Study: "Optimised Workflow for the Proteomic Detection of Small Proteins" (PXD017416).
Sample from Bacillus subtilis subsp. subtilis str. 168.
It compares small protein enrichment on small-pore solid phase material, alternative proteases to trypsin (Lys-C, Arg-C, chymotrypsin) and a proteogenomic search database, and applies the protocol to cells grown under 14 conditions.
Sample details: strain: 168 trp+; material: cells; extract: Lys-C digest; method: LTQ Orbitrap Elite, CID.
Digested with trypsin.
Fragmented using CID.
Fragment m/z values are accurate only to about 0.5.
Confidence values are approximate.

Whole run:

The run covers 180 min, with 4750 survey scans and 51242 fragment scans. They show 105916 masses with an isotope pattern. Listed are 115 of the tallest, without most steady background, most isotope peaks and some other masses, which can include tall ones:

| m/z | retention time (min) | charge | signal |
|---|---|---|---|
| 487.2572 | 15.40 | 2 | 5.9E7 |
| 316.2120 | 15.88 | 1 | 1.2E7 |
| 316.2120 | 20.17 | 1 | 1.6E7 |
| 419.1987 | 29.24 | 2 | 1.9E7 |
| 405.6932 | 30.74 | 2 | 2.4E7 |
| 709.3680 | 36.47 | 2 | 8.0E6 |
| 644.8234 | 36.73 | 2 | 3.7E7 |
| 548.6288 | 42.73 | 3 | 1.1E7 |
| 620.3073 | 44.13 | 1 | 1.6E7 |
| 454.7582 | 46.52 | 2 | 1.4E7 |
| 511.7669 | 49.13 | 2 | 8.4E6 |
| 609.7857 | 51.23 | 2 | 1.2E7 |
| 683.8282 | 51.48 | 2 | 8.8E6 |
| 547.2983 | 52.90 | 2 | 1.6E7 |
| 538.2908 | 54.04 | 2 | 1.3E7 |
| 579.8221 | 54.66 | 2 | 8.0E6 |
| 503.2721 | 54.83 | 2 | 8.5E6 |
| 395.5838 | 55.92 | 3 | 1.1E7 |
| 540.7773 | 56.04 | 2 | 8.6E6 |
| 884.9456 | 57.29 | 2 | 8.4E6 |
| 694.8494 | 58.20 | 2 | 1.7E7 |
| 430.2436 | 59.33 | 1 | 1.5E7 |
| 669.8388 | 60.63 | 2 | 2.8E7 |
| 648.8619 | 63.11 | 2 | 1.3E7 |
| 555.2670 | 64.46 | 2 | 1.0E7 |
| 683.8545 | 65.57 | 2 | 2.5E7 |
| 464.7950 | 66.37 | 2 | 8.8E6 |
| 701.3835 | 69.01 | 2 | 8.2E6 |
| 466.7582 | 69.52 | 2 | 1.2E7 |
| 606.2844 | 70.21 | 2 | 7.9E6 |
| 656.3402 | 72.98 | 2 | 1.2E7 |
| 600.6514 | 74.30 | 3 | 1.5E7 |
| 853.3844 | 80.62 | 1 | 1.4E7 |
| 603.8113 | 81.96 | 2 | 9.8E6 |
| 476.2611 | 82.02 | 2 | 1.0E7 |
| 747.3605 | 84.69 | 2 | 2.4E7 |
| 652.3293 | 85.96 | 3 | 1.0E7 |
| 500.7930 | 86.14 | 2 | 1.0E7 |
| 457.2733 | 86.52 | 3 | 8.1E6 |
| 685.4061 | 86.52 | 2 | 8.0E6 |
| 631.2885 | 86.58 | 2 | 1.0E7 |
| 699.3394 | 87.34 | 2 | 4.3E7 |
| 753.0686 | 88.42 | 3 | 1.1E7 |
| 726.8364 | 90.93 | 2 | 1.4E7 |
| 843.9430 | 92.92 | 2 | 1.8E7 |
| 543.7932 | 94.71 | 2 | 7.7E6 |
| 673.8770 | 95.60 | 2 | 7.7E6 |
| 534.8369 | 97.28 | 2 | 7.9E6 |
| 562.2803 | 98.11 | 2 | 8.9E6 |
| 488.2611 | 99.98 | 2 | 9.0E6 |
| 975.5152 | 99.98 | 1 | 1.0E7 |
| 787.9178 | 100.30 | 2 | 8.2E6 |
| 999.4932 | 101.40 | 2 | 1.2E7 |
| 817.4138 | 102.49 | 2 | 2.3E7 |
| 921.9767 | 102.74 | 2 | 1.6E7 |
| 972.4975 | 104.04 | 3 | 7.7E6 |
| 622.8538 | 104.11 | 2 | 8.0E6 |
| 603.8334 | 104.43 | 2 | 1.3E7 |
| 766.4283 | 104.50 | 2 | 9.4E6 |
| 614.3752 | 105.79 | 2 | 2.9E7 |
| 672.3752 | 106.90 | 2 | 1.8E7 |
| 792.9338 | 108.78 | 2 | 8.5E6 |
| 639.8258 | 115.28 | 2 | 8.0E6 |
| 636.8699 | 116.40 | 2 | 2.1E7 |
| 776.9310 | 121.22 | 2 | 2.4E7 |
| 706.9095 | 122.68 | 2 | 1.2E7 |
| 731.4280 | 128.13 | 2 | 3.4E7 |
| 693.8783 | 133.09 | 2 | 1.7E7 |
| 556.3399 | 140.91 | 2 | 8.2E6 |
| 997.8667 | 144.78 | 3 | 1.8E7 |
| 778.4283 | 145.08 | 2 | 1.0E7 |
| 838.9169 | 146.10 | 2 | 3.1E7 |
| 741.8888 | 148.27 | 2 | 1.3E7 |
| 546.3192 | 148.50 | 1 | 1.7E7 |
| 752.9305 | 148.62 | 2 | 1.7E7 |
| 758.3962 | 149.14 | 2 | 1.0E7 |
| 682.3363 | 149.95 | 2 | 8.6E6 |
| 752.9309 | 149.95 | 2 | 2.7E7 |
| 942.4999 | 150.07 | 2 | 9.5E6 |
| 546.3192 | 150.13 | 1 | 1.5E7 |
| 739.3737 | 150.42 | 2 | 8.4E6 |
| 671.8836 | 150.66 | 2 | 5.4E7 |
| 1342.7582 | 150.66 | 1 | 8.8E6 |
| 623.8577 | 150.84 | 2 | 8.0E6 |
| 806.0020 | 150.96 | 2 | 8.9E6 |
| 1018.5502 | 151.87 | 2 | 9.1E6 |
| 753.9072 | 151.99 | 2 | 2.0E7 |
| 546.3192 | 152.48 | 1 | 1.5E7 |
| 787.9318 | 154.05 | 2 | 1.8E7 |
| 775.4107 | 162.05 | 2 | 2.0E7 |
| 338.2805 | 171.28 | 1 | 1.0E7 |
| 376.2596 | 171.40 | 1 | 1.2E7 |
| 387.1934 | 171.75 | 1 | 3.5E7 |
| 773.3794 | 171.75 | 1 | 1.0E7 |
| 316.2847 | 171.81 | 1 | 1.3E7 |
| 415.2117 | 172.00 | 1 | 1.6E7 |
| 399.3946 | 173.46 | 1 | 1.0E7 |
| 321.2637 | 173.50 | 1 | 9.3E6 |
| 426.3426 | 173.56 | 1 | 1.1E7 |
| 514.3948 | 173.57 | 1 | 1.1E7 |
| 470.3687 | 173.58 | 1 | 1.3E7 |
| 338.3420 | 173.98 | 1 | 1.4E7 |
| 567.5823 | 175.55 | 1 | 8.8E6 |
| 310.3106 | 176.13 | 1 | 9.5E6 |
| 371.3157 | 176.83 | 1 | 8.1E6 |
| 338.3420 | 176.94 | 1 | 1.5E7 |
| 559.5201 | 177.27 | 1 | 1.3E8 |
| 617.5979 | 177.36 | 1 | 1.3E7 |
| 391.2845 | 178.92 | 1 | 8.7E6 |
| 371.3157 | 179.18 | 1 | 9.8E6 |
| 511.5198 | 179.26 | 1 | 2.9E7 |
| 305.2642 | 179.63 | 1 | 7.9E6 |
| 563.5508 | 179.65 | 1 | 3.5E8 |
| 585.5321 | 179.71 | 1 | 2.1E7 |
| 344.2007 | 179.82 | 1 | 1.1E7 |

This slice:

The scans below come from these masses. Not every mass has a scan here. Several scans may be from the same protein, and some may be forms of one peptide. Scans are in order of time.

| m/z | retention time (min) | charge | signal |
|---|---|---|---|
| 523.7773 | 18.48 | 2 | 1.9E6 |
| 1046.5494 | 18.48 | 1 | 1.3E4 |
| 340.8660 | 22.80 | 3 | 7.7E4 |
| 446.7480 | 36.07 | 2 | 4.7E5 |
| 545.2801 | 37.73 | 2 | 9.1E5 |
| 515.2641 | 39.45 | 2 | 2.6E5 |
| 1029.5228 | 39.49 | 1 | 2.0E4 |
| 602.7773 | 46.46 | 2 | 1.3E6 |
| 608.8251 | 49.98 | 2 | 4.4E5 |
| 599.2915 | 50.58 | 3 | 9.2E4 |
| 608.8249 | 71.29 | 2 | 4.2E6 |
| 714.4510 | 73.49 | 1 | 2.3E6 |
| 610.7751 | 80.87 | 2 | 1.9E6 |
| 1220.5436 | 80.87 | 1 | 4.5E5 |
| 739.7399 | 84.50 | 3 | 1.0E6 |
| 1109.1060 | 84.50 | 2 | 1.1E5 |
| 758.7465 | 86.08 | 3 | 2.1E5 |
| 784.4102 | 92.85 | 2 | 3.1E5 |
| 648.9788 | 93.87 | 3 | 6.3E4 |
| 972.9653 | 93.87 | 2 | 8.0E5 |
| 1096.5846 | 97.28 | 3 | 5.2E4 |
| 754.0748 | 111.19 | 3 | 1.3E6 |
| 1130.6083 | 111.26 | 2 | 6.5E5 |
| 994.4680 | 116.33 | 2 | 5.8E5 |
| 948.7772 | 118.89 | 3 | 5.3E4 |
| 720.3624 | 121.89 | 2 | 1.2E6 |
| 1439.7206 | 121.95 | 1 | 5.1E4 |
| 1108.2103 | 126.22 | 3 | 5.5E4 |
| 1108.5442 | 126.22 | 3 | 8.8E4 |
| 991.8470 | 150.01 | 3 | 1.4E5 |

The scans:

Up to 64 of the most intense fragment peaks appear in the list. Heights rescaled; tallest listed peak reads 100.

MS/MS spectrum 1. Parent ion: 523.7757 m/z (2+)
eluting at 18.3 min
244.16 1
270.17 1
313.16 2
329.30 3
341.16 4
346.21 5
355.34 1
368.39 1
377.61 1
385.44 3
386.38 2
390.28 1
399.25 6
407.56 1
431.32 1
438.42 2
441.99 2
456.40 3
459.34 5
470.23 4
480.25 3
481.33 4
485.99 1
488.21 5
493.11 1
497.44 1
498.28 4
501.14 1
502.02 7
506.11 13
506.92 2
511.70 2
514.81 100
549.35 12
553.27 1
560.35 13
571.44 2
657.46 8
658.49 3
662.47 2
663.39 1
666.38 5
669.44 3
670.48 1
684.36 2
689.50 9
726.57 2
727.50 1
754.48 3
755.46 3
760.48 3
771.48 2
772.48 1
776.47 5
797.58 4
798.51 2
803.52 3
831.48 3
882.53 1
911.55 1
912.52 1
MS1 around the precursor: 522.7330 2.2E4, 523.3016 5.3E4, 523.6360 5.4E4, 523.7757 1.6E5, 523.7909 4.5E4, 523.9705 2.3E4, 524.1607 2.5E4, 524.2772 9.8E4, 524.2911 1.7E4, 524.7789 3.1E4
Peak labels: y3 (346.21), y4 (459.34), y5 (560.35), y6 (689.50), y7 (760.48), y8 (831.48), y3-NH3 (329.30), b4-NH3 (341.16), b5-NH3 (470.23), b8-H2O (754.48), b8-NH3 (755.46), parent-H2O++ (514.81)
What it could be:
1) QSAAETIAQK, secure
Source protein: Pyruvate dehydrogenase E1 component subunit alpha (pdhA, P21881)

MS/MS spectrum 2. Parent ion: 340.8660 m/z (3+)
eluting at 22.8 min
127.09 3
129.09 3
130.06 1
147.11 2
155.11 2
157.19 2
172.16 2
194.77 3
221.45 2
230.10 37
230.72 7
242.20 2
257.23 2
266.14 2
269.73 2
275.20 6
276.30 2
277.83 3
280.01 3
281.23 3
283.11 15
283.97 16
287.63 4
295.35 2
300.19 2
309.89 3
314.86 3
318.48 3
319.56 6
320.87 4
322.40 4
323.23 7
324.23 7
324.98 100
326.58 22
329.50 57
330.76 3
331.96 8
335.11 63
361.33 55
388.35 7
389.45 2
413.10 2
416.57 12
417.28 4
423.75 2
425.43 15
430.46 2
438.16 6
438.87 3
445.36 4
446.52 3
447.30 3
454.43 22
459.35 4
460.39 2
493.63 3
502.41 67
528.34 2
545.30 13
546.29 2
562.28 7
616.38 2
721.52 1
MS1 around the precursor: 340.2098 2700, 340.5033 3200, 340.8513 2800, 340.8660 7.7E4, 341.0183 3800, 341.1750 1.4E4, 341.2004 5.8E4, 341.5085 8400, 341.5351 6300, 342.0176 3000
Peak labels: y2 (275.20), y3 (388.35), y4 (459.35), y4++ (230.10), y6++ (361.33), y7++ (425.43), y7+++ (283.97), b1 (172.16), b3 (447.30), b4 (562.28), b2-NH3 (283.11), b4-NH3 (545.30), y7-H2O++ or y7-NH3++ (416.57), parent-H2O+++ (335.11), y3 isotope (389.45), y4 isotope (460.39), b4-NH3 isotope (546.29)
What it could be:
1) [Carbamyl]-KQFDAIKK, favoured
2) K[Carbamyl]QFDAIKK, outside chance
Source protein: Pyruvate dehydrogenase E1 component subunit alpha (pdhA, P21881)

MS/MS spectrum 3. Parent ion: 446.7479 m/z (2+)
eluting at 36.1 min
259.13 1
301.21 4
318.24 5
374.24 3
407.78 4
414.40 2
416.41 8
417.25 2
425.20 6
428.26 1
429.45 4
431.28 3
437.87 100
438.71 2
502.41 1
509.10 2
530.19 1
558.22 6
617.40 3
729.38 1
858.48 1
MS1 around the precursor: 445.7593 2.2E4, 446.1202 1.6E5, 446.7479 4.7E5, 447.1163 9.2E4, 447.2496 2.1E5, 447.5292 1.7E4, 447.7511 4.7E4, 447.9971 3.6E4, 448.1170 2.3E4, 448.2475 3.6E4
Peak labels: y2 (318.24), y3 (431.28), y5 (617.40), y2-NH3 (301.21), b2-NH3 (259.13), b3-NH3 (374.24), b5-NH3 (558.22), parent-H2O++ (437.87)
What it could be:
1) QFDAIK[Carbamyl]K, probable
Source protein: Pyruvate dehydrogenase E1 component subunit alpha (pdhA, P21881)

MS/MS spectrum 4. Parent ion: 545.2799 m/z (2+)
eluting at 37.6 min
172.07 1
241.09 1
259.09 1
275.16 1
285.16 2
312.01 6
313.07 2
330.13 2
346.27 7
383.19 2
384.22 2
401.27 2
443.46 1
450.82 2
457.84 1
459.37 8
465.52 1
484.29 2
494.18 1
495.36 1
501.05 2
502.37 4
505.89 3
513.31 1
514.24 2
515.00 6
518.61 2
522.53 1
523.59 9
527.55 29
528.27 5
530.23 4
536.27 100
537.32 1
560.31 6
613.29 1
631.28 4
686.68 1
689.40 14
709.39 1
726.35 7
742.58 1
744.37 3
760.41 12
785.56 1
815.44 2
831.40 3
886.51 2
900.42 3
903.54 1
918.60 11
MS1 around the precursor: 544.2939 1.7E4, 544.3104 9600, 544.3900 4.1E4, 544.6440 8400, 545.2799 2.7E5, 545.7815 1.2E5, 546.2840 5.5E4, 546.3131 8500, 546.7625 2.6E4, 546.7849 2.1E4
Against scan 1, this peptide measures about 43.01 Da heavier. Recurring here: scan 1's y3, y4, y5, y6, y7 and y8.
Peak labels: y3 (346.27), y4 (459.37), y5 (560.31), y6 (689.40), y7 (760.41), y8 (831.40), y9 (918.60), b4 (401.27), b5 (530.23), b6 (631.28), b7 (744.37), b8 (815.44), y9-H2O (900.42), y9-H2O++ (450.82), b3-H2O (312.01), b7-H2O (726.35), parent-H2O++ (536.27)
What it could be:
1) [Carbamyl]-QSAAETIAQK, probable
Source protein: Pyruvate dehydrogenase E1 component subunit alpha (pdhA, P21881)

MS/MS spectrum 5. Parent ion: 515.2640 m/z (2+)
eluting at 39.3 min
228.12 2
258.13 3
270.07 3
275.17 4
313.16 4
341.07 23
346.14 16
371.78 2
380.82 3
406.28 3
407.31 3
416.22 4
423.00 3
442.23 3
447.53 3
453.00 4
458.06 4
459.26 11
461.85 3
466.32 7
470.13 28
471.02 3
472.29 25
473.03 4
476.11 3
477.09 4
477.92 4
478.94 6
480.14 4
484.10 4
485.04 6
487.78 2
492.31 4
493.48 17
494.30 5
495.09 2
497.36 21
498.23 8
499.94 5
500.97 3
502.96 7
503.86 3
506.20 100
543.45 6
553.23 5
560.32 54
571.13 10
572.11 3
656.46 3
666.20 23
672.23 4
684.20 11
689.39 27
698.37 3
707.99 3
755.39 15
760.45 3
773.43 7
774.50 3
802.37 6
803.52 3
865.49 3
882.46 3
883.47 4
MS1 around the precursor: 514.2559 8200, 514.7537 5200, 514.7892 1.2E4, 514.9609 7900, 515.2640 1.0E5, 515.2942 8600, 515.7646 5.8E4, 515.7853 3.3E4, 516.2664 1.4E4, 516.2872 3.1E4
Compared with scan 1, this peptide measures about 17.02 Da lighter. Recurring here: scan 1's y3, y4, y5, y6 and y7.
Peak labels: y2 (275.17), y3 (346.14), y4 (459.26), y5 (560.32), y6 (689.39), y7 (760.45), b3 (270.07), b4 (341.07), b5 (470.13), b6 (571.13), b7 (684.20), b8 (755.39), b9 (883.47), y2-NH3 (258.13), b6-H2O (553.23), b7-H2O (666.20), a4 (313.16), parent-H2O++ (506.20), b5 isotope (471.02), b6 isotope (572.11)
What it could be:
1) [Gln->pyro-Glu]-QSAAETIAQK, secure
Source protein: Pyruvate dehydrogenase E1 component subunit alpha (pdhA, P21881)

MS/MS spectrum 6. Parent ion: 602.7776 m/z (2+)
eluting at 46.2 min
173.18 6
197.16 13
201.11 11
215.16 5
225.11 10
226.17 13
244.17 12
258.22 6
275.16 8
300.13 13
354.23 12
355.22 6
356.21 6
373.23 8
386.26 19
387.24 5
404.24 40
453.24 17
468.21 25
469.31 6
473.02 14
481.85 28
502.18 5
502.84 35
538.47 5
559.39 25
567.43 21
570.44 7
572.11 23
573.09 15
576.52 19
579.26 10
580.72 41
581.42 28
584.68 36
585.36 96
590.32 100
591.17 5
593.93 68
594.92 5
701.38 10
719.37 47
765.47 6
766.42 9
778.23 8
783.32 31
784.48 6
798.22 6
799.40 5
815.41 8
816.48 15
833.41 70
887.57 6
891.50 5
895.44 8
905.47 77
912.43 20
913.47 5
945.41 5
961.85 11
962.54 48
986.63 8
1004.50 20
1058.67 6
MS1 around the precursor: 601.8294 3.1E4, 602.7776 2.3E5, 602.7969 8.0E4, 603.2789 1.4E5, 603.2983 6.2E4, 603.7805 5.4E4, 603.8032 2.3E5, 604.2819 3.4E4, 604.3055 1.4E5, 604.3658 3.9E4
Peak labels: y2 (275.16), y3 (404.24), y4 (590.32), y5 (719.37), y6 (833.41), y7 (962.54), y7++ (481.85), y8++ (538.47), y2-NH3 (258.22), y3-H2O (386.26), y5-H2O (701.38), y6-H2O (815.41), y7-NH3 (945.41), b2-H2O (225.11), b2-NH3 (226.17), b3-H2O (354.23), b4-H2O (468.21), b6-H2O (783.32), b7-H2O (912.43), a2 (215.16), parent-H2O++ (593.93), y4 isotope (591.17)
What it could be:
1) EIENEWEQK, secure
Source protein: Pyruvate dehydrogenase E1 component subunit alpha (pdhA, P21881)

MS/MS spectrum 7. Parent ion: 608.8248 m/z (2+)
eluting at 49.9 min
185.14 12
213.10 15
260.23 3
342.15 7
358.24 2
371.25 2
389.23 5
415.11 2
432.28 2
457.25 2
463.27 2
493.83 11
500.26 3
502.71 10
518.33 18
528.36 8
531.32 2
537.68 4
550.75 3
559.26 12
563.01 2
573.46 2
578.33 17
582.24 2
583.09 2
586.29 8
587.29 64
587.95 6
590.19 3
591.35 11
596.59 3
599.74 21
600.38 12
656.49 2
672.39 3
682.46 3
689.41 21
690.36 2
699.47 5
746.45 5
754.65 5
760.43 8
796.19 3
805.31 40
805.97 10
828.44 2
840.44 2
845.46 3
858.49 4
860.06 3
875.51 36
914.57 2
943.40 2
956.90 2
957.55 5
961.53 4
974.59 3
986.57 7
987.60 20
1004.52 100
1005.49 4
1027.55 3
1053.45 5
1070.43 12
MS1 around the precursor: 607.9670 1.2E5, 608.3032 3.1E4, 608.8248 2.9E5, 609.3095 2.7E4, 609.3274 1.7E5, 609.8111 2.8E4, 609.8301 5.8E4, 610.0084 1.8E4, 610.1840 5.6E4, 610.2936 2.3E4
Peak labels: y2 (260.23), y3 (389.23), y4 (518.33), y5 (689.41), y6 (760.43), y7 (875.51), y8 (1004.52), y8++ (502.71), y9++ (559.26), b2 (213.10), b3 (342.15), b4 (457.25), b5 (528.36), b6 (699.47), b7 (828.44), b8 (957.55), b9 (1070.43), y3-H2O (371.25), y5-NH3 (672.39), y7-NH3 (858.49), y8-H2O (986.57), y8-H2O++ (493.83), b6-NH3 (682.46), b9-NH3 (1053.45), a2 (185.14), parent-H2O++ (599.74), y5 isotope (690.36), y8 isotope (1005.49)
What it could be:
1) VIEDAK[Carbamyl]EEIK, probable
Source protein: Pyruvate dehydrogenase E1 component subunit alpha (pdhA, P21881)

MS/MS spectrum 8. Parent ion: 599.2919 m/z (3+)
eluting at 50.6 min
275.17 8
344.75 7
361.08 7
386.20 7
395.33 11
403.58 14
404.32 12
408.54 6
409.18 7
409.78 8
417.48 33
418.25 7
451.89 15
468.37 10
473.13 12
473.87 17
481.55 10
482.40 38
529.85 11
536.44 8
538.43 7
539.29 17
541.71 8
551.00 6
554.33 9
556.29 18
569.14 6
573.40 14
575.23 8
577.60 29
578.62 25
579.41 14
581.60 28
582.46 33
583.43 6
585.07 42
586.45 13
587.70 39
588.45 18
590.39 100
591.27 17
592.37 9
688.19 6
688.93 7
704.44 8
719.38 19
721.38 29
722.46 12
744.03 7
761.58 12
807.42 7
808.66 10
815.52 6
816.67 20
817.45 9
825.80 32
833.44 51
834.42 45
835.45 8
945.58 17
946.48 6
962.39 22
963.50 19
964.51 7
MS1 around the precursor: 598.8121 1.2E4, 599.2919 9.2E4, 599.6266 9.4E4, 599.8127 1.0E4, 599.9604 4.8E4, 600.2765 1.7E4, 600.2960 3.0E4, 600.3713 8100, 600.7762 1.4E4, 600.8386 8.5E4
Against scan 6, the neutral mass is about 591.31 Da heavier. The peaks in common include scan 6's y2, y3, y4, y5, y6, y7 and y8++.
Peak labels: y2 (275.17), y3 (404.32), y4 (590.39), y5 (719.38), y6 (833.44), y6++ (417.48), y7 (962.39), y8++ (538.43), b5 (721.38), b7++ (482.40), b8++ (539.29), b11++ (761.58), b12++ (825.80), y3-H2O (386.20), b5-NH3 (704.44), y4 isotope (591.27), b5 isotope (722.46)
What it could be:
1) YRTK[Carbamyl]EIENEWEQK, favoured
2) [Carbamyl]-YRTKEIENEWEQK, outside chance
Source protein: Pyruvate dehydrogenase E1 component subunit alpha (pdhA, P21881)

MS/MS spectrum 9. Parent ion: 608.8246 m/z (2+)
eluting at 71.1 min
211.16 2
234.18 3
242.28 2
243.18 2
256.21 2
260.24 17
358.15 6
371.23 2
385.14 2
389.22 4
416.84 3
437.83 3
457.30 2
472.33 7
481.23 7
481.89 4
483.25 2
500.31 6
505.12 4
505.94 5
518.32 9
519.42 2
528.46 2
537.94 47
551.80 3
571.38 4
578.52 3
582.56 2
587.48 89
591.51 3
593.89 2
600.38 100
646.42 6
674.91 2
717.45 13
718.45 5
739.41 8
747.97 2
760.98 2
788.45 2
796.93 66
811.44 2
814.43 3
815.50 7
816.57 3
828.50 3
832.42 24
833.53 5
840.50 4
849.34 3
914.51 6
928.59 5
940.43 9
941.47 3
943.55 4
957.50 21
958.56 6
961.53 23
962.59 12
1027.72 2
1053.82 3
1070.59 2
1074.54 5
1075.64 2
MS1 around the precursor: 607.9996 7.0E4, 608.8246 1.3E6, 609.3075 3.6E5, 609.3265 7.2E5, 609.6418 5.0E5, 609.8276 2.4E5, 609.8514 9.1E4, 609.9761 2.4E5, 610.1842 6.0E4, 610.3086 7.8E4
Same precursor as scan 7, but 21 min later. A modification may sit on another residue here, which would move the fragments between the two sites. Recurring here: scan 7's b7, b8, b9, y2, y3 and y4.
Peak labels: y2 (260.24), y3 (389.22), y4 (518.32), y5 (646.42), y6 (717.45), y7 (832.42), y7++ (416.84), y8 (961.53), y9 (1074.54), y9++ (537.94), b2 (256.21), b5 (571.38), b7 (828.50), b8 (957.50), b9 (1070.59), y2-H2O (242.28), y3-H2O (371.23), y7-H2O (814.43), y7-NH3 (815.50), y8-H2O (943.55), b7-NH3 (811.44), b8-NH3 (940.43), y4 isotope (519.42), y6 isotope (718.45), y7-NH3 isotope (816.57), y7 isotope (833.53), b8-NH3 isotope (941.47), b8 isotope (958.56), y8 isotope (962.59), y9 isotope (1075.64)
What it could be:
1) [Carbamyl]-VIEDAKEEIK, probable
Source protein: Pyruvate dehydrogenase E1 component subunit alpha (pdhA, P21881)

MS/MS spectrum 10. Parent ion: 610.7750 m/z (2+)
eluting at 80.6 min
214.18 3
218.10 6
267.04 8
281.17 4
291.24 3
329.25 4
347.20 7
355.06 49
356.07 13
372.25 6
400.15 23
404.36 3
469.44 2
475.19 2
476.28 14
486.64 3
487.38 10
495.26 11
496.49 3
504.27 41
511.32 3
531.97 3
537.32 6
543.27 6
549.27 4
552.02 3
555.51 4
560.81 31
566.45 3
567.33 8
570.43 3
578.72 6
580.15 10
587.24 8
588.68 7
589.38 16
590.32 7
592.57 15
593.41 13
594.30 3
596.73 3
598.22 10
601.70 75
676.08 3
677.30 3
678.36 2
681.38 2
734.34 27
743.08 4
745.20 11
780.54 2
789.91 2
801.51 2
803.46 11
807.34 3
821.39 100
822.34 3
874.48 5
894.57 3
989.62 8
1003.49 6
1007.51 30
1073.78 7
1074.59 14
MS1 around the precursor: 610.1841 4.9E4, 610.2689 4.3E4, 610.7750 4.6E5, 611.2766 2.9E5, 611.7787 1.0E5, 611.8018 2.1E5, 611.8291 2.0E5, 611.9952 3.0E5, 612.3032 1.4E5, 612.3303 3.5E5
Peak labels: y2 (218.10), y3 (347.20), y4 (476.28), y6 (734.34), y7 (821.39), y8 (1007.51), y8++ (504.27), y9++ (560.81), b2 (214.18), b3 (400.15), b4 (487.38), b6 (745.20), b7 (874.48), b8 (1003.49), b9 (1074.59), y3-H2O (329.25), y5-H2O (587.24), y7-H2O (803.46), y8-H2O++ (495.26), b5-H2O (598.22), a3 (372.25), parent-H2O++ (601.70), y7 isotope (822.34)
What it could be:
1) [Carbamyl]-GLWSEEEEAK, probable
Source protein: Pyruvate dehydrogenase E1 component subunit alpha (pdhA, P21881)

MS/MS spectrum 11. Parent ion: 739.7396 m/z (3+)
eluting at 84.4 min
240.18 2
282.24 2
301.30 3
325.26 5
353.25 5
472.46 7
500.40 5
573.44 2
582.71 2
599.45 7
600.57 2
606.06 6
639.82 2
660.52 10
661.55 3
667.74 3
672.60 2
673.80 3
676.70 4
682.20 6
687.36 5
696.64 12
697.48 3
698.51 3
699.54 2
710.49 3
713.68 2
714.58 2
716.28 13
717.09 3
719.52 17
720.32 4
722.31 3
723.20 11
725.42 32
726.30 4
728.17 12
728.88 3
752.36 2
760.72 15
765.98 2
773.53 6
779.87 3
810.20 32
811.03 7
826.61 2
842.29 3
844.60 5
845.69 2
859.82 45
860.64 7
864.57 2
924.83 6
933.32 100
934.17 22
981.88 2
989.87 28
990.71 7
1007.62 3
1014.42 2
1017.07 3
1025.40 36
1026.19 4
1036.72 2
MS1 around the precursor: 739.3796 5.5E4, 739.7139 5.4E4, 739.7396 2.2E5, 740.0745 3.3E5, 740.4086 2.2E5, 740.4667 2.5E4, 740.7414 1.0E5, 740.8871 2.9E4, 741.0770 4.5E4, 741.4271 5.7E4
Peak labels: y6 (660.52), y7 (773.53), y8 (844.60), y9 (1007.62), y12++ (696.64), y13++ (760.72), y14++ (810.20), y15++ (859.82), y16++ (933.32), y17++ (989.87), y18++ (1025.40), y19+++ (716.28), b3 (240.18), b4 (353.25), b5 (500.40), b6 (599.45), b11++ (606.06), b13++ (723.20), b6 isotope (600.57), y6 isotope (661.55), y8 isotope (845.69)
What it could be:
1) APAIFVVQNNRYAISTPVEK, secure
Source protein: Pyruvate dehydrogenase E1 component subunit alpha (pdhA, P21881)

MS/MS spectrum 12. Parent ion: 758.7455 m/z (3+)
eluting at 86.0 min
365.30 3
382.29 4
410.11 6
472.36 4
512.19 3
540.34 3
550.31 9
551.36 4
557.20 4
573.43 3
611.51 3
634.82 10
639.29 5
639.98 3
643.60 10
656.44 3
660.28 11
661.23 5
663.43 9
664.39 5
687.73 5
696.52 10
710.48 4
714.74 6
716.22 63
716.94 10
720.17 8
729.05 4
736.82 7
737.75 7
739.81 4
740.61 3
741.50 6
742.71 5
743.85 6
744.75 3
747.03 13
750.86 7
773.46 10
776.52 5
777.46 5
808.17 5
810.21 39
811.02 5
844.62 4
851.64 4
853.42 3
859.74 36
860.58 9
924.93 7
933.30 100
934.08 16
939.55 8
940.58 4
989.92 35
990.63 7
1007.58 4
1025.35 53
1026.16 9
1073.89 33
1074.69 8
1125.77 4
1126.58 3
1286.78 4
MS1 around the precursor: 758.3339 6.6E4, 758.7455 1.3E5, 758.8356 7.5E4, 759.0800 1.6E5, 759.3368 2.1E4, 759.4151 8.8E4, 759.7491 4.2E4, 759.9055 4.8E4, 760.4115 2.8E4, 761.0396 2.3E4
Compared with scan 11, the neutral mass is about 57.02 Da heavier. Recurring here: scan 11's y8, y9, y12++, y14++, y15++, y16++, y17++ and y18++. Shifted by that mass, divided by the ion's charge: scan 11's b4 to 410.11, b5 to 557.20, b6 to 656.44, b11++ to 634.82.
Peak labels: y4 (472.36), y6 (660.28), y7 (773.46), y8 (844.62), y9 (1007.58), y12++ (696.52), y14++ (810.21), y15++ (859.74), y16++ (933.30), y17++ (989.92), y18++ (1025.35), y19++ (1073.89), b4 (410.11), b5 (557.20), b6 (656.44), b11++ (634.82), b14++ (808.17), b12++ or y19+++ (716.22), y6 isotope (661.23)
What it could be:
1) [Carbamidomethyl]-APAIFVVQNNRYAISTPVEK, favoured
Source protein: Pyruvate dehydrogenase E1 component subunit alpha (pdhA, P21881), if the peptide is right

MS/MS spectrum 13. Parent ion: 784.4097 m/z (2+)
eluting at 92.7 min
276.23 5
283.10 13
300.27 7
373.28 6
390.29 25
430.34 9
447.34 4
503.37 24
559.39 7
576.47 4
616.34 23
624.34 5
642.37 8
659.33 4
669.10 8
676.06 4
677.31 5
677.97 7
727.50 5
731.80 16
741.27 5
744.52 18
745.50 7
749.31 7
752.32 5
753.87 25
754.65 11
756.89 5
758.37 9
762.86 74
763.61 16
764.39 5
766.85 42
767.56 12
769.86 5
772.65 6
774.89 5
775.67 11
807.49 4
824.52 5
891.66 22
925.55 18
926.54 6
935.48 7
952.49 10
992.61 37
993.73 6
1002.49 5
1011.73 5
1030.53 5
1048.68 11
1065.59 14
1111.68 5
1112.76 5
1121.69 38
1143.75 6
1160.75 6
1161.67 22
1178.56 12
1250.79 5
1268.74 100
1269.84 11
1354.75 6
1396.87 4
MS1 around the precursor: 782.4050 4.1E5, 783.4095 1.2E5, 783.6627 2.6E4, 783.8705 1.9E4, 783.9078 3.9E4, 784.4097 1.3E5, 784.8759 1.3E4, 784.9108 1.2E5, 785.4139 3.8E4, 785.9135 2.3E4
Peak labels: y2 (276.23), y3 (390.29), y4 (503.37), y5 (616.34), y6 (744.52), y7 (891.66), y8 (992.61), y9 (1121.69), y10 (1268.74), y11 (1396.87), b2 (300.27), b3 (447.34), b4 (576.47), b5 (677.31), b6 (824.52), b7 (952.49), b8 (1065.59), b9 (1178.56), y3-NH3 (373.28), y6-NH3 (727.50), y10-H2O (1250.79), b2-NH3 (283.10), b3-NH3 (430.34), b4-NH3 (559.39), b5-H2O (659.33), b6-NH3 (807.49), b7-NH3 (935.48), b8-NH3 (1048.68), b9-H2O (1160.75), b9-NH3 (1161.67), parent-H2O++ (775.67), y6 isotope (745.50), y8 isotope (993.73), y10 isotope (1269.84)
What it could be:
1) K[Carbamyl]QFETFQILNEK, uncertain
2) [Carbamyl]-KQFETFQILNEK, outside chance
Source protein: Pyruvate dehydrogenase E1 component subunit alpha (pdhA, P21881)

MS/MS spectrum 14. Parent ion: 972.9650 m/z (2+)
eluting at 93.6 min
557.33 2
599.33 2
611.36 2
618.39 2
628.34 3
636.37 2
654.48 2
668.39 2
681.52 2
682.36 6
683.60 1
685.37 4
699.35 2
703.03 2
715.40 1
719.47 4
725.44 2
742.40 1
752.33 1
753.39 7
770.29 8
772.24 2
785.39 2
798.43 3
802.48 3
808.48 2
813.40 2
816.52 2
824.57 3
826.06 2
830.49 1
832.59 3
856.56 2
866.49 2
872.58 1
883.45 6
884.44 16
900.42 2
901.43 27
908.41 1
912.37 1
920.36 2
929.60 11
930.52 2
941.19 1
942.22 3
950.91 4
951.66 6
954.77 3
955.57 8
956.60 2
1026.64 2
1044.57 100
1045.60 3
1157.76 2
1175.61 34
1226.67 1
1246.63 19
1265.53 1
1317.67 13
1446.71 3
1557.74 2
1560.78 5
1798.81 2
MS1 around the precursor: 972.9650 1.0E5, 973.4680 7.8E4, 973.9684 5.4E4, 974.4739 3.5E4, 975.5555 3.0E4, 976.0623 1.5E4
Peak labels: y5 (618.39), y6 (719.47), y7 (832.59), y9 (1044.57), y10 (1175.61), y11 (1246.63), y12 (1317.67), y13 (1446.71), y14 (1560.78), b6 (628.34), b7 (699.35), b8 (770.29), b9 (901.43), b12 (1226.67), b15 (1557.74), b17 (1798.81), y8-H2O (929.60), b6-NH3 (611.36), b7-NH3 (682.36), b8-NH3 (753.39), b9-H2O (883.45), b9-NH3 (884.44), y9 isotope (1045.60)
What it could be:
1) GEVVNEAAMPDLTDDQLK, secure
Source protein: Pyruvate dehydrogenase E1 component subunit alpha (pdhA, P21881)

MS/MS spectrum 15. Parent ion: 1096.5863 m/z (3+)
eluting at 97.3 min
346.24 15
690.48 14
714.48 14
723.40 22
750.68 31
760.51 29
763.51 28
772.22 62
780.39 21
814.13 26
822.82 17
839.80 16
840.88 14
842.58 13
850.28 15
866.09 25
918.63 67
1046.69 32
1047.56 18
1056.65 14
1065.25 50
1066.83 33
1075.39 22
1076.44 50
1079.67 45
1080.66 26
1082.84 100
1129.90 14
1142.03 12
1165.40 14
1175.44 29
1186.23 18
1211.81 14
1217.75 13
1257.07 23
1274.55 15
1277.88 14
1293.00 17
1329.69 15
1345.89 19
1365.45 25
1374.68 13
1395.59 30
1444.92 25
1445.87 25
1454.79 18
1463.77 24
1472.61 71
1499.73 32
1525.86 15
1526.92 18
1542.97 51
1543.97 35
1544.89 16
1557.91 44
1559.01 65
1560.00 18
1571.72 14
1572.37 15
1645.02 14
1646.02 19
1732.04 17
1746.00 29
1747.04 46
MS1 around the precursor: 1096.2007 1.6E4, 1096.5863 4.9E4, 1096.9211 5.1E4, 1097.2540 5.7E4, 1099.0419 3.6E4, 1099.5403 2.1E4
Peak labels: y3 (346.24), y7 (760.51), y9 (918.63), y10 (1046.69), y11 (1217.75), y13 (1445.87), y14 (1542.97), y14++ (772.22), y16++ (866.09), b13 (1444.92), b14 (1557.91), b15 (1645.02), b16 (1746.00), b29++ (1571.72), y12-NH3 (1329.69), y14-NH3 (1525.86), y15++ or b15++ (822.82), y10 isotope (1047.56), y14 isotope (1543.97)
What it could be:
1) APAIFVVQNNRYAISTPVEK[Carbamyl]QSAAETIAQK, uncertain
Source protein: Pyruvate dehydrogenase E1 component subunit alpha (pdhA, P21881), if the peptide is right

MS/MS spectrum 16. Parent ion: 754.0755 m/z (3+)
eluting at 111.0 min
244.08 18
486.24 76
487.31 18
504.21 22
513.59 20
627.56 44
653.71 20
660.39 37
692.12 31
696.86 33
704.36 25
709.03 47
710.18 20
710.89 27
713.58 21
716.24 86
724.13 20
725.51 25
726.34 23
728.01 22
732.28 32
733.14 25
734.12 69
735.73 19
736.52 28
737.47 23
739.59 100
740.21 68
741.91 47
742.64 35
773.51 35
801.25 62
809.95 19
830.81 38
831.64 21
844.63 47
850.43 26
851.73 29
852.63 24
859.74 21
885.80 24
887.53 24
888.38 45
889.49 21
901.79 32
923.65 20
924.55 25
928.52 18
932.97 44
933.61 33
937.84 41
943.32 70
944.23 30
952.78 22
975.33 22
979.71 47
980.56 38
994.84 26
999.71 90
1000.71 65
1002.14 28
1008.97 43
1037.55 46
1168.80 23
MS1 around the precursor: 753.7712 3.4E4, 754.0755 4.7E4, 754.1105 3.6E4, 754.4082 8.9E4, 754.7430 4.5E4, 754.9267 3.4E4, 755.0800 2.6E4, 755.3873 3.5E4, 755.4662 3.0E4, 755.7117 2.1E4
Relative to scan 11, this peptide measures about 43.01 Da heavier. Recurring here: that scan's y6, y7, y12++, y14++, y15++, y16++ and y19+++. Shifted by that mass, divided by the ion's charge: scan 11's b11++ to 627.56.
Peak labels: y6 (660.39), y7 (773.51), y12++ (696.86), y14++ (809.95), y15++ (859.74), y16++ (932.97), y19+++ (716.24), b11++ (627.56), b12++ (709.03), b14++ (801.25), b13-H2O++ (735.73), a7 (713.58), y8 or b15++ (844.63)
What it could be:
1) [Carbamyl]-APAIFVVQNNRYAISTPVEK, favoured
Source protein: Pyruvate dehydrogenase E1 component subunit alpha (pdhA, P21881), if the peptide is right

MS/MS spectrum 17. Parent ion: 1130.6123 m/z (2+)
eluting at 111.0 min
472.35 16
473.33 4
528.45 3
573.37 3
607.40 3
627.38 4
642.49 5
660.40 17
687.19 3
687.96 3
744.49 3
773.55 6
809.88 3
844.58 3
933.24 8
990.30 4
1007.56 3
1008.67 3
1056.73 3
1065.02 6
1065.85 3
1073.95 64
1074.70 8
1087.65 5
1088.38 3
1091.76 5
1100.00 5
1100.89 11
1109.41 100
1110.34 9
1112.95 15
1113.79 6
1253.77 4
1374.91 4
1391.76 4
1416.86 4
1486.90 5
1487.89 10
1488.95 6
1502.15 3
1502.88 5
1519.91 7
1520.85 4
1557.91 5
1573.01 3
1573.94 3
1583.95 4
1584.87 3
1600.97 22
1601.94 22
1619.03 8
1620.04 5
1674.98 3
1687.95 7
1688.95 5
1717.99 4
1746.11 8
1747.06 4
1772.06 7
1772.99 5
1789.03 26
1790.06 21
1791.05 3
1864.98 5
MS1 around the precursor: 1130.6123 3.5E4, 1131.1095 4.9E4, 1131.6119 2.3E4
Relative to scan 11, the neutral mass is about 43.01 Da heavier. Shared peaks include scan 11's y6, y7, y8, y9 and y16++. Moved by the same mass: that scan's b6 to 642.49.
Peak labels: y4 (472.35), y5 (573.37), y6 (660.40), y7 (773.55), y8 (844.58), y9 (1007.56), y12 (1391.76), y13 (1519.91), y14 (1619.03), y15 (1717.99), y16++ (933.24), y19++ (1073.95), b6 (642.49), b11 (1253.77), b12 (1416.86), b13 (1487.89), b14 (1600.97), b15 (1687.95), b16 (1789.03), y13-NH3 (1502.88), b14-NH3 (1583.95), b16-NH3 (1772.06), a14 (1573.01), y4 isotope (473.33), b13 isotope (1488.95), y13 isotope (1520.85), b14-NH3 isotope (1584.87), y14 isotope (1620.04), b15 isotope (1688.95), b16-NH3 isotope (1772.99), b16 isotope (1790.06)
What it could be:
1) [Carbamyl]-APAIFVVQNNRYAISTPVEK, probable
Source protein: Pyruvate dehydrogenase E1 component subunit alpha (pdhA, P21881)

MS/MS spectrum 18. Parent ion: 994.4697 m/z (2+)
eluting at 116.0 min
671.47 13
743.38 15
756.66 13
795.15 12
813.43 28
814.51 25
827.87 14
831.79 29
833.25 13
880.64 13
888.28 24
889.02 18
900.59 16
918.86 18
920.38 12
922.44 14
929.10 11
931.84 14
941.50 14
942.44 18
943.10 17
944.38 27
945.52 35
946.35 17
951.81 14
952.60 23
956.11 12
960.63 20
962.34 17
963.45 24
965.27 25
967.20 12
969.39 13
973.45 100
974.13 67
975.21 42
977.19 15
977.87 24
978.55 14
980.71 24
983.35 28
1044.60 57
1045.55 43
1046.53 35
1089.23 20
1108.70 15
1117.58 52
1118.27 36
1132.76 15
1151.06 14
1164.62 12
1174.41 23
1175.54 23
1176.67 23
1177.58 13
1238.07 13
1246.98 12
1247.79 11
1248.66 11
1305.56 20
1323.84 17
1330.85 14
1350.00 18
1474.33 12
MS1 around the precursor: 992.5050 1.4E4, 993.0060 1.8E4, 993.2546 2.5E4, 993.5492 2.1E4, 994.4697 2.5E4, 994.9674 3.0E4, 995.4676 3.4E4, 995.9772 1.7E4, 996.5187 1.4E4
Peak labels: y9 (1044.60), b6 (671.47), b8 (813.43), b9 (944.38), y9 isotope (1045.55)
What it could be:
1) [Carbamyl]-GEVVNEAAMPDLTDDQLK, outside chance
Source protein: Pyruvate dehydrogenase E1 component subunit alpha (pdhA, P21881), if the peptide is right

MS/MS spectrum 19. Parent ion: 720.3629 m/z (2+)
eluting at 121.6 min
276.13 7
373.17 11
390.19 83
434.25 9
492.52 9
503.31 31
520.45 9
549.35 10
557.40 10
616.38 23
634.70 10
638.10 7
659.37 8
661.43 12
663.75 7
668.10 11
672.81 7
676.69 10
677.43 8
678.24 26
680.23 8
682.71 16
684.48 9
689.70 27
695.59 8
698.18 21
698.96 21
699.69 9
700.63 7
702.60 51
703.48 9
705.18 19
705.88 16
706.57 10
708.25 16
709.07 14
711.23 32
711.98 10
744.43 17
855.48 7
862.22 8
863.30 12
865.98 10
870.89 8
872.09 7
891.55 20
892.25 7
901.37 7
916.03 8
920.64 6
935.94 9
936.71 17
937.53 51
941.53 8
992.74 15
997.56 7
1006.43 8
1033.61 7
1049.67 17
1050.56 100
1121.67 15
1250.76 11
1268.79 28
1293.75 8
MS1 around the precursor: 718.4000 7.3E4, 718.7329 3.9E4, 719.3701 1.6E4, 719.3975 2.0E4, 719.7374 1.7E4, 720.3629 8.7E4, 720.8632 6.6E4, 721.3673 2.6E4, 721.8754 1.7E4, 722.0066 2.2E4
Peak labels: y2 (276.13), y3 (390.19), y4 (503.31), y5 (616.38), y6 (744.43), y7 (891.55), y9 (1121.67), y10 (1268.79), b4 (549.35), b7 (937.53), b8 (1050.56), b10 (1293.75), b5-H2O (678.24), b8-NH3 (1033.61), y3-NH3 or y6++ (373.17), parent-H2O++ (711.23)
What it could be:
1) [Carbamyl]-QFETFQILNEK, probable
Source protein: Pyruvate dehydrogenase E1 component subunit alpha (pdhA, P21881)

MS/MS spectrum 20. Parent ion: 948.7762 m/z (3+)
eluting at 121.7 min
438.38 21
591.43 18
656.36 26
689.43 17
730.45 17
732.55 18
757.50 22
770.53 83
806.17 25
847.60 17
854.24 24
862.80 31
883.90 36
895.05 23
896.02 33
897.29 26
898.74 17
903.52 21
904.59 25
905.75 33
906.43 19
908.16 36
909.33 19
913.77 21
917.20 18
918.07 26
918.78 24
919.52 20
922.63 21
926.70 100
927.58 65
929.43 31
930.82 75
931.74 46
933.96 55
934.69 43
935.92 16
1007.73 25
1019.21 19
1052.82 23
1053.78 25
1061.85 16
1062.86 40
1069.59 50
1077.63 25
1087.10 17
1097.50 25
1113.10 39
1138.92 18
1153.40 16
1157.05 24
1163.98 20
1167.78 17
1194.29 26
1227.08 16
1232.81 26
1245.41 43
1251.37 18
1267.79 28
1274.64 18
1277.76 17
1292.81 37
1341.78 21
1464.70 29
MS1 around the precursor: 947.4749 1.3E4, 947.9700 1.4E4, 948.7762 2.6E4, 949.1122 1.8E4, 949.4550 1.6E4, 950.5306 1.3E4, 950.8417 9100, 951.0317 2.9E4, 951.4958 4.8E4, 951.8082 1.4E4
Peak labels: y4 (438.38), y6 (656.36), y7 (770.53), y10 (1069.59), y11 (1232.81), y16++ (883.90), y17++ (919.52), y21++ (1062.86), y22++ (1113.10), y24++ (1245.41), b12 (1077.63), b14 (1292.81), b16 (1464.70), b26++ (1267.79), y9-H2O (922.63), y21-H2O++ (1053.78), a6 (591.43)
What it could be:
1) AVAITYTGDGGASQGDFYEGINFAGAYK as its M+1 isotope, uncertain
Source protein: Pyruvate dehydrogenase E1 component subunit alpha (pdhA, P21881), if the peptide is right

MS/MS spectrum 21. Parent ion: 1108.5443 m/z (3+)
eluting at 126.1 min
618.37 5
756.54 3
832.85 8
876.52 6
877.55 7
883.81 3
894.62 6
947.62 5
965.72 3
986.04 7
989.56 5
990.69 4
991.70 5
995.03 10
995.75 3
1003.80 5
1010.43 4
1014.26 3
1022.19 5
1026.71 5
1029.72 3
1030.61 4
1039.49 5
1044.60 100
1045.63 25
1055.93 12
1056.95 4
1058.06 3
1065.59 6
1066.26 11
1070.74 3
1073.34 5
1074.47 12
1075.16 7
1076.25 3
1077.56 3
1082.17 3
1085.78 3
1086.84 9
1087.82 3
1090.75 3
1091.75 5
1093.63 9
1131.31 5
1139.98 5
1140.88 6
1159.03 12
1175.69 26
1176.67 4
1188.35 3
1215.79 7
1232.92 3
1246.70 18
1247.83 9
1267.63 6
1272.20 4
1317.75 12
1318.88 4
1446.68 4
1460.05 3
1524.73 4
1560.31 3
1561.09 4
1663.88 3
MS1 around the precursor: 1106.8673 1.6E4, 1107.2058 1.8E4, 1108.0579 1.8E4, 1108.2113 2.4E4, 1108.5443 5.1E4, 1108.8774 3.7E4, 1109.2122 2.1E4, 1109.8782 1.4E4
Peak labels: y5 (618.37), y8 (947.62), y9 (1044.60), y10 (1175.69), y11 (1246.70), y12 (1317.75), y21++ (1159.03), b7 (894.62), b14 (1663.88), b19++ (1074.47), y9-H2O (1026.71), b7-H2O (876.52), b7-NH3 (877.55), b8-H2O (989.56), a9 (1093.63), y9 isotope (1045.63), y10 isotope (1176.67), y11 isotope (1247.83), y12 isotope (1318.88)
What it could be:
1) QFETFQILNEKGEVVNEAAMPDLTDDQLK as its M+1 isotope, uncertain
2) QFETFQILNEKGEVVN[Deamidated]EAAMPDLTDDQLK, outside chance
3) QFETFQILN[Deamidated]EKGEVVNEAAMPDLTDDQLK, outside chance
Source protein: Pyruvate dehydrogenase E1 component subunit alpha (pdhA, P21881)

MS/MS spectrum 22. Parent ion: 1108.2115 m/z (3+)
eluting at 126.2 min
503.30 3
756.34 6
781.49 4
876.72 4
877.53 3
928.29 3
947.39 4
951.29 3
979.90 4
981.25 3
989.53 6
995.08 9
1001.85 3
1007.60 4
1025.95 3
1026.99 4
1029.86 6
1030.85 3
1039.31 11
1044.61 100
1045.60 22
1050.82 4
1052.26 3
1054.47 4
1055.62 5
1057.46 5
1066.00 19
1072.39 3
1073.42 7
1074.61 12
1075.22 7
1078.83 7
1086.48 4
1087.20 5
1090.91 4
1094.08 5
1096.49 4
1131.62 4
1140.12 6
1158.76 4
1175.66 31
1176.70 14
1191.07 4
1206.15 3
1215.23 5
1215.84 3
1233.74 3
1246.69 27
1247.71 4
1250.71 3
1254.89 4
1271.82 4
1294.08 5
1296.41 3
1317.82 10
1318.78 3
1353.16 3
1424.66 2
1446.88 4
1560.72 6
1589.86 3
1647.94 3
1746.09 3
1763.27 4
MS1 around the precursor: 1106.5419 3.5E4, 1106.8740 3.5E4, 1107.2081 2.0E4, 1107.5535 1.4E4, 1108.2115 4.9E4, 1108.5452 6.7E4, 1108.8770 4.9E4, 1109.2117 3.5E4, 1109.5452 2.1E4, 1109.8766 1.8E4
Compared with scan 14, this peptide measures about 1377.70 Da heavier. Shared peaks include scan 14's y9, y10, y11, y12, y13 and y14.
Peak labels: y4 (503.30), y9 (1044.61), y10 (1175.66), y11 (1246.69), y12 (1317.82), y13 (1446.88), y14 (1560.72), y22++ (1215.23), y23++ (1271.82), b8 (1007.60), b10 (1250.71), b18++ (1039.31), b19++ (1074.61), b20++ (1140.12), b24++ (1353.16), b8-H2O (989.53), b10-NH3 (1233.74), y9 isotope (1045.60), y10 isotope (1176.70), y11 isotope (1247.71), y12 isotope (1318.78)
What it could be:
1) QFETFQILNEKGEVVNEAAMPDLTDDQLK, probable
Source protein: Pyruvate dehydrogenase E1 component subunit alpha (pdhA, P21881)

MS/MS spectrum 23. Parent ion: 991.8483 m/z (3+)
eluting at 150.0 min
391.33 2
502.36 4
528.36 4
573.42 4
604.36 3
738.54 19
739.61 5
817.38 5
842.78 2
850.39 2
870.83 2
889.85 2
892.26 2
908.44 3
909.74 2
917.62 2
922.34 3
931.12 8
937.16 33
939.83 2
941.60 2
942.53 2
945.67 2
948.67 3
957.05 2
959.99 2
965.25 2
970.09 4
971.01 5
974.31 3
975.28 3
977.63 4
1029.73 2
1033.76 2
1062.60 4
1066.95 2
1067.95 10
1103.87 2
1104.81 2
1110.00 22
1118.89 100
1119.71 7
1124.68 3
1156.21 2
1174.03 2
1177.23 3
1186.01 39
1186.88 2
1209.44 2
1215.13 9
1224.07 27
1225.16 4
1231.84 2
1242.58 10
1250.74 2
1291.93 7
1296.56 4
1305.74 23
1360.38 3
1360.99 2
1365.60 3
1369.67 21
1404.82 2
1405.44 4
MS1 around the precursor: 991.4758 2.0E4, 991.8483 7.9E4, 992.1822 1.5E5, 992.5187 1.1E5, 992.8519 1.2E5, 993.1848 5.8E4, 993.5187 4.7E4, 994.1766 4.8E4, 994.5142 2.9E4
Peak labels: y4 (528.36), y6 (738.54), y10 (1231.84), y20++ (1186.01), y21++ (1242.58), y23++ (1365.60), b5 (604.36), b16++ (965.25), b17++ (1033.76), b19++ (1118.89), b21++ (1224.07), b23++ (1369.67), b24++ (1404.82), b24+++ (937.16), b19-H2O++ (1110.00), b24-H2O+++ (931.12), b21-H2O++ or b21-NH3++ (1215.13), y6 isotope (739.61)
What it could be:
1) EDFVLPGYRDVPQLIWHGLPLYQAF, secure
Source protein: Pyruvate dehydrogenase E1 component subunit alpha (pdhA, P21881)

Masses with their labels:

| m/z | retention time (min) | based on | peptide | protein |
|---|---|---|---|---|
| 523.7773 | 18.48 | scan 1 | QSAAETIAQK | pdhA |
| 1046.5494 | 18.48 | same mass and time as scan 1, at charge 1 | QSAAETIAQK | pdhA |
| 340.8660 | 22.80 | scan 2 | [Carbamyl]-KQFDAIKK (site uncertain) | pdhA |
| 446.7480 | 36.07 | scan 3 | QFDAIK[Carbamyl]K | pdhA |
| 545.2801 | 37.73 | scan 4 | [Carbamyl]-QSAAETIAQK | pdhA |
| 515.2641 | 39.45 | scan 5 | [Gln->pyro-Glu]-QSAAETIAQK | pdhA |
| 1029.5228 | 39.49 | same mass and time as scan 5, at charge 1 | [Gln->pyro-Glu]-QSAAETIAQK | pdhA |
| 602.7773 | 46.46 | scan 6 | EIENEWEQK | pdhA |
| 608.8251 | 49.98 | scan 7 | VIEDAK[Carbamyl]EEIK | pdhA |
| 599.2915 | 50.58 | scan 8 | YRTK[Carbamyl]EIENEWEQK (site uncertain) | pdhA |
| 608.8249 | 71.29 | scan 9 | [Carbamyl]-VIEDAKEEIK | pdhA |
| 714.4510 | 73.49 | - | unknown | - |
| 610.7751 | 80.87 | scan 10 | [Carbamyl]-GLWSEEEEAK | pdhA |
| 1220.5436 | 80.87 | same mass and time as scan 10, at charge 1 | [Carbamyl]-GLWSEEEEAK | pdhA |
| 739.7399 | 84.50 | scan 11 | APAIFVVQNNRYAISTPVEK | pdhA |
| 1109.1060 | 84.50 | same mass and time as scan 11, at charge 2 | APAIFVVQNNRYAISTPVEK | pdhA |
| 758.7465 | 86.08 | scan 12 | [Carbamidomethyl]-APAIFVVQNNRYAISTPVEK (uncertain) | pdhA, if the peptide is right |
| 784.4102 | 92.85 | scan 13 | K[Carbamyl]QFETFQILNEK (site uncertain) | pdhA |
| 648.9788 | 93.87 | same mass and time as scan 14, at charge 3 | GEVVNEAAMPDLTDDQLK | pdhA |
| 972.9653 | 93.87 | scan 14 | GEVVNEAAMPDLTDDQLK | pdhA |
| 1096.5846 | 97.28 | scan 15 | APAIFVVQNNRYAISTPVEK[Carbamyl]QSAAETIAQK (only a guess) | pdhA, if the peptide is right |
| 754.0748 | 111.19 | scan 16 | [Carbamyl]-APAIFVVQNNRYAISTPVEK (uncertain) | pdhA, if the peptide is right |
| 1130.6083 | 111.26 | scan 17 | [Carbamyl]-APAIFVVQNNRYAISTPVEK | pdhA |
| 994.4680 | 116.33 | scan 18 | [Carbamyl]-GEVVNEAAMPDLTDDQLK (only a guess) | pdhA, if the peptide is right |
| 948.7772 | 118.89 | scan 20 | AVAITYTGDGGASQGDFYEGINFAGAYK as its M+1 isotope (uncertain) | pdhA, if the peptide is right |
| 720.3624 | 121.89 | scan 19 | [Carbamyl]-QFETFQILNEK | pdhA |
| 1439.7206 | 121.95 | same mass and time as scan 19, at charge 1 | [Carbamyl]-QFETFQILNEK | pdhA |
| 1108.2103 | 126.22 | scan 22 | QFETFQILNEKGEVVNEAAMPDLTDDQLK | pdhA |
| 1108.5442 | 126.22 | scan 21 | QFETFQILNEKGEVVNEAAMPDLTDDQLK as its M+1 isotope (modification uncertain) | pdhA |
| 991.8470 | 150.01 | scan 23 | EDFVLPGYRDVPQLIWHGLPLYQAF | pdhA |

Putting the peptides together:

- Scans 1, 2, 3, 4, 5, 6, 7, 8, 9, 10, 11, 13, 14, 17, 19, 21, 22 and 23: 13 peptides of Pyruvate dehydrogenase E1 component subunit alpha (pdhA, P21881). These scans cover residues 14-50, 98-122, 196-225, 284-296 and 310-329 of its 371 residues. Scans 12, 15, 16, 18 and 20 may belong here too.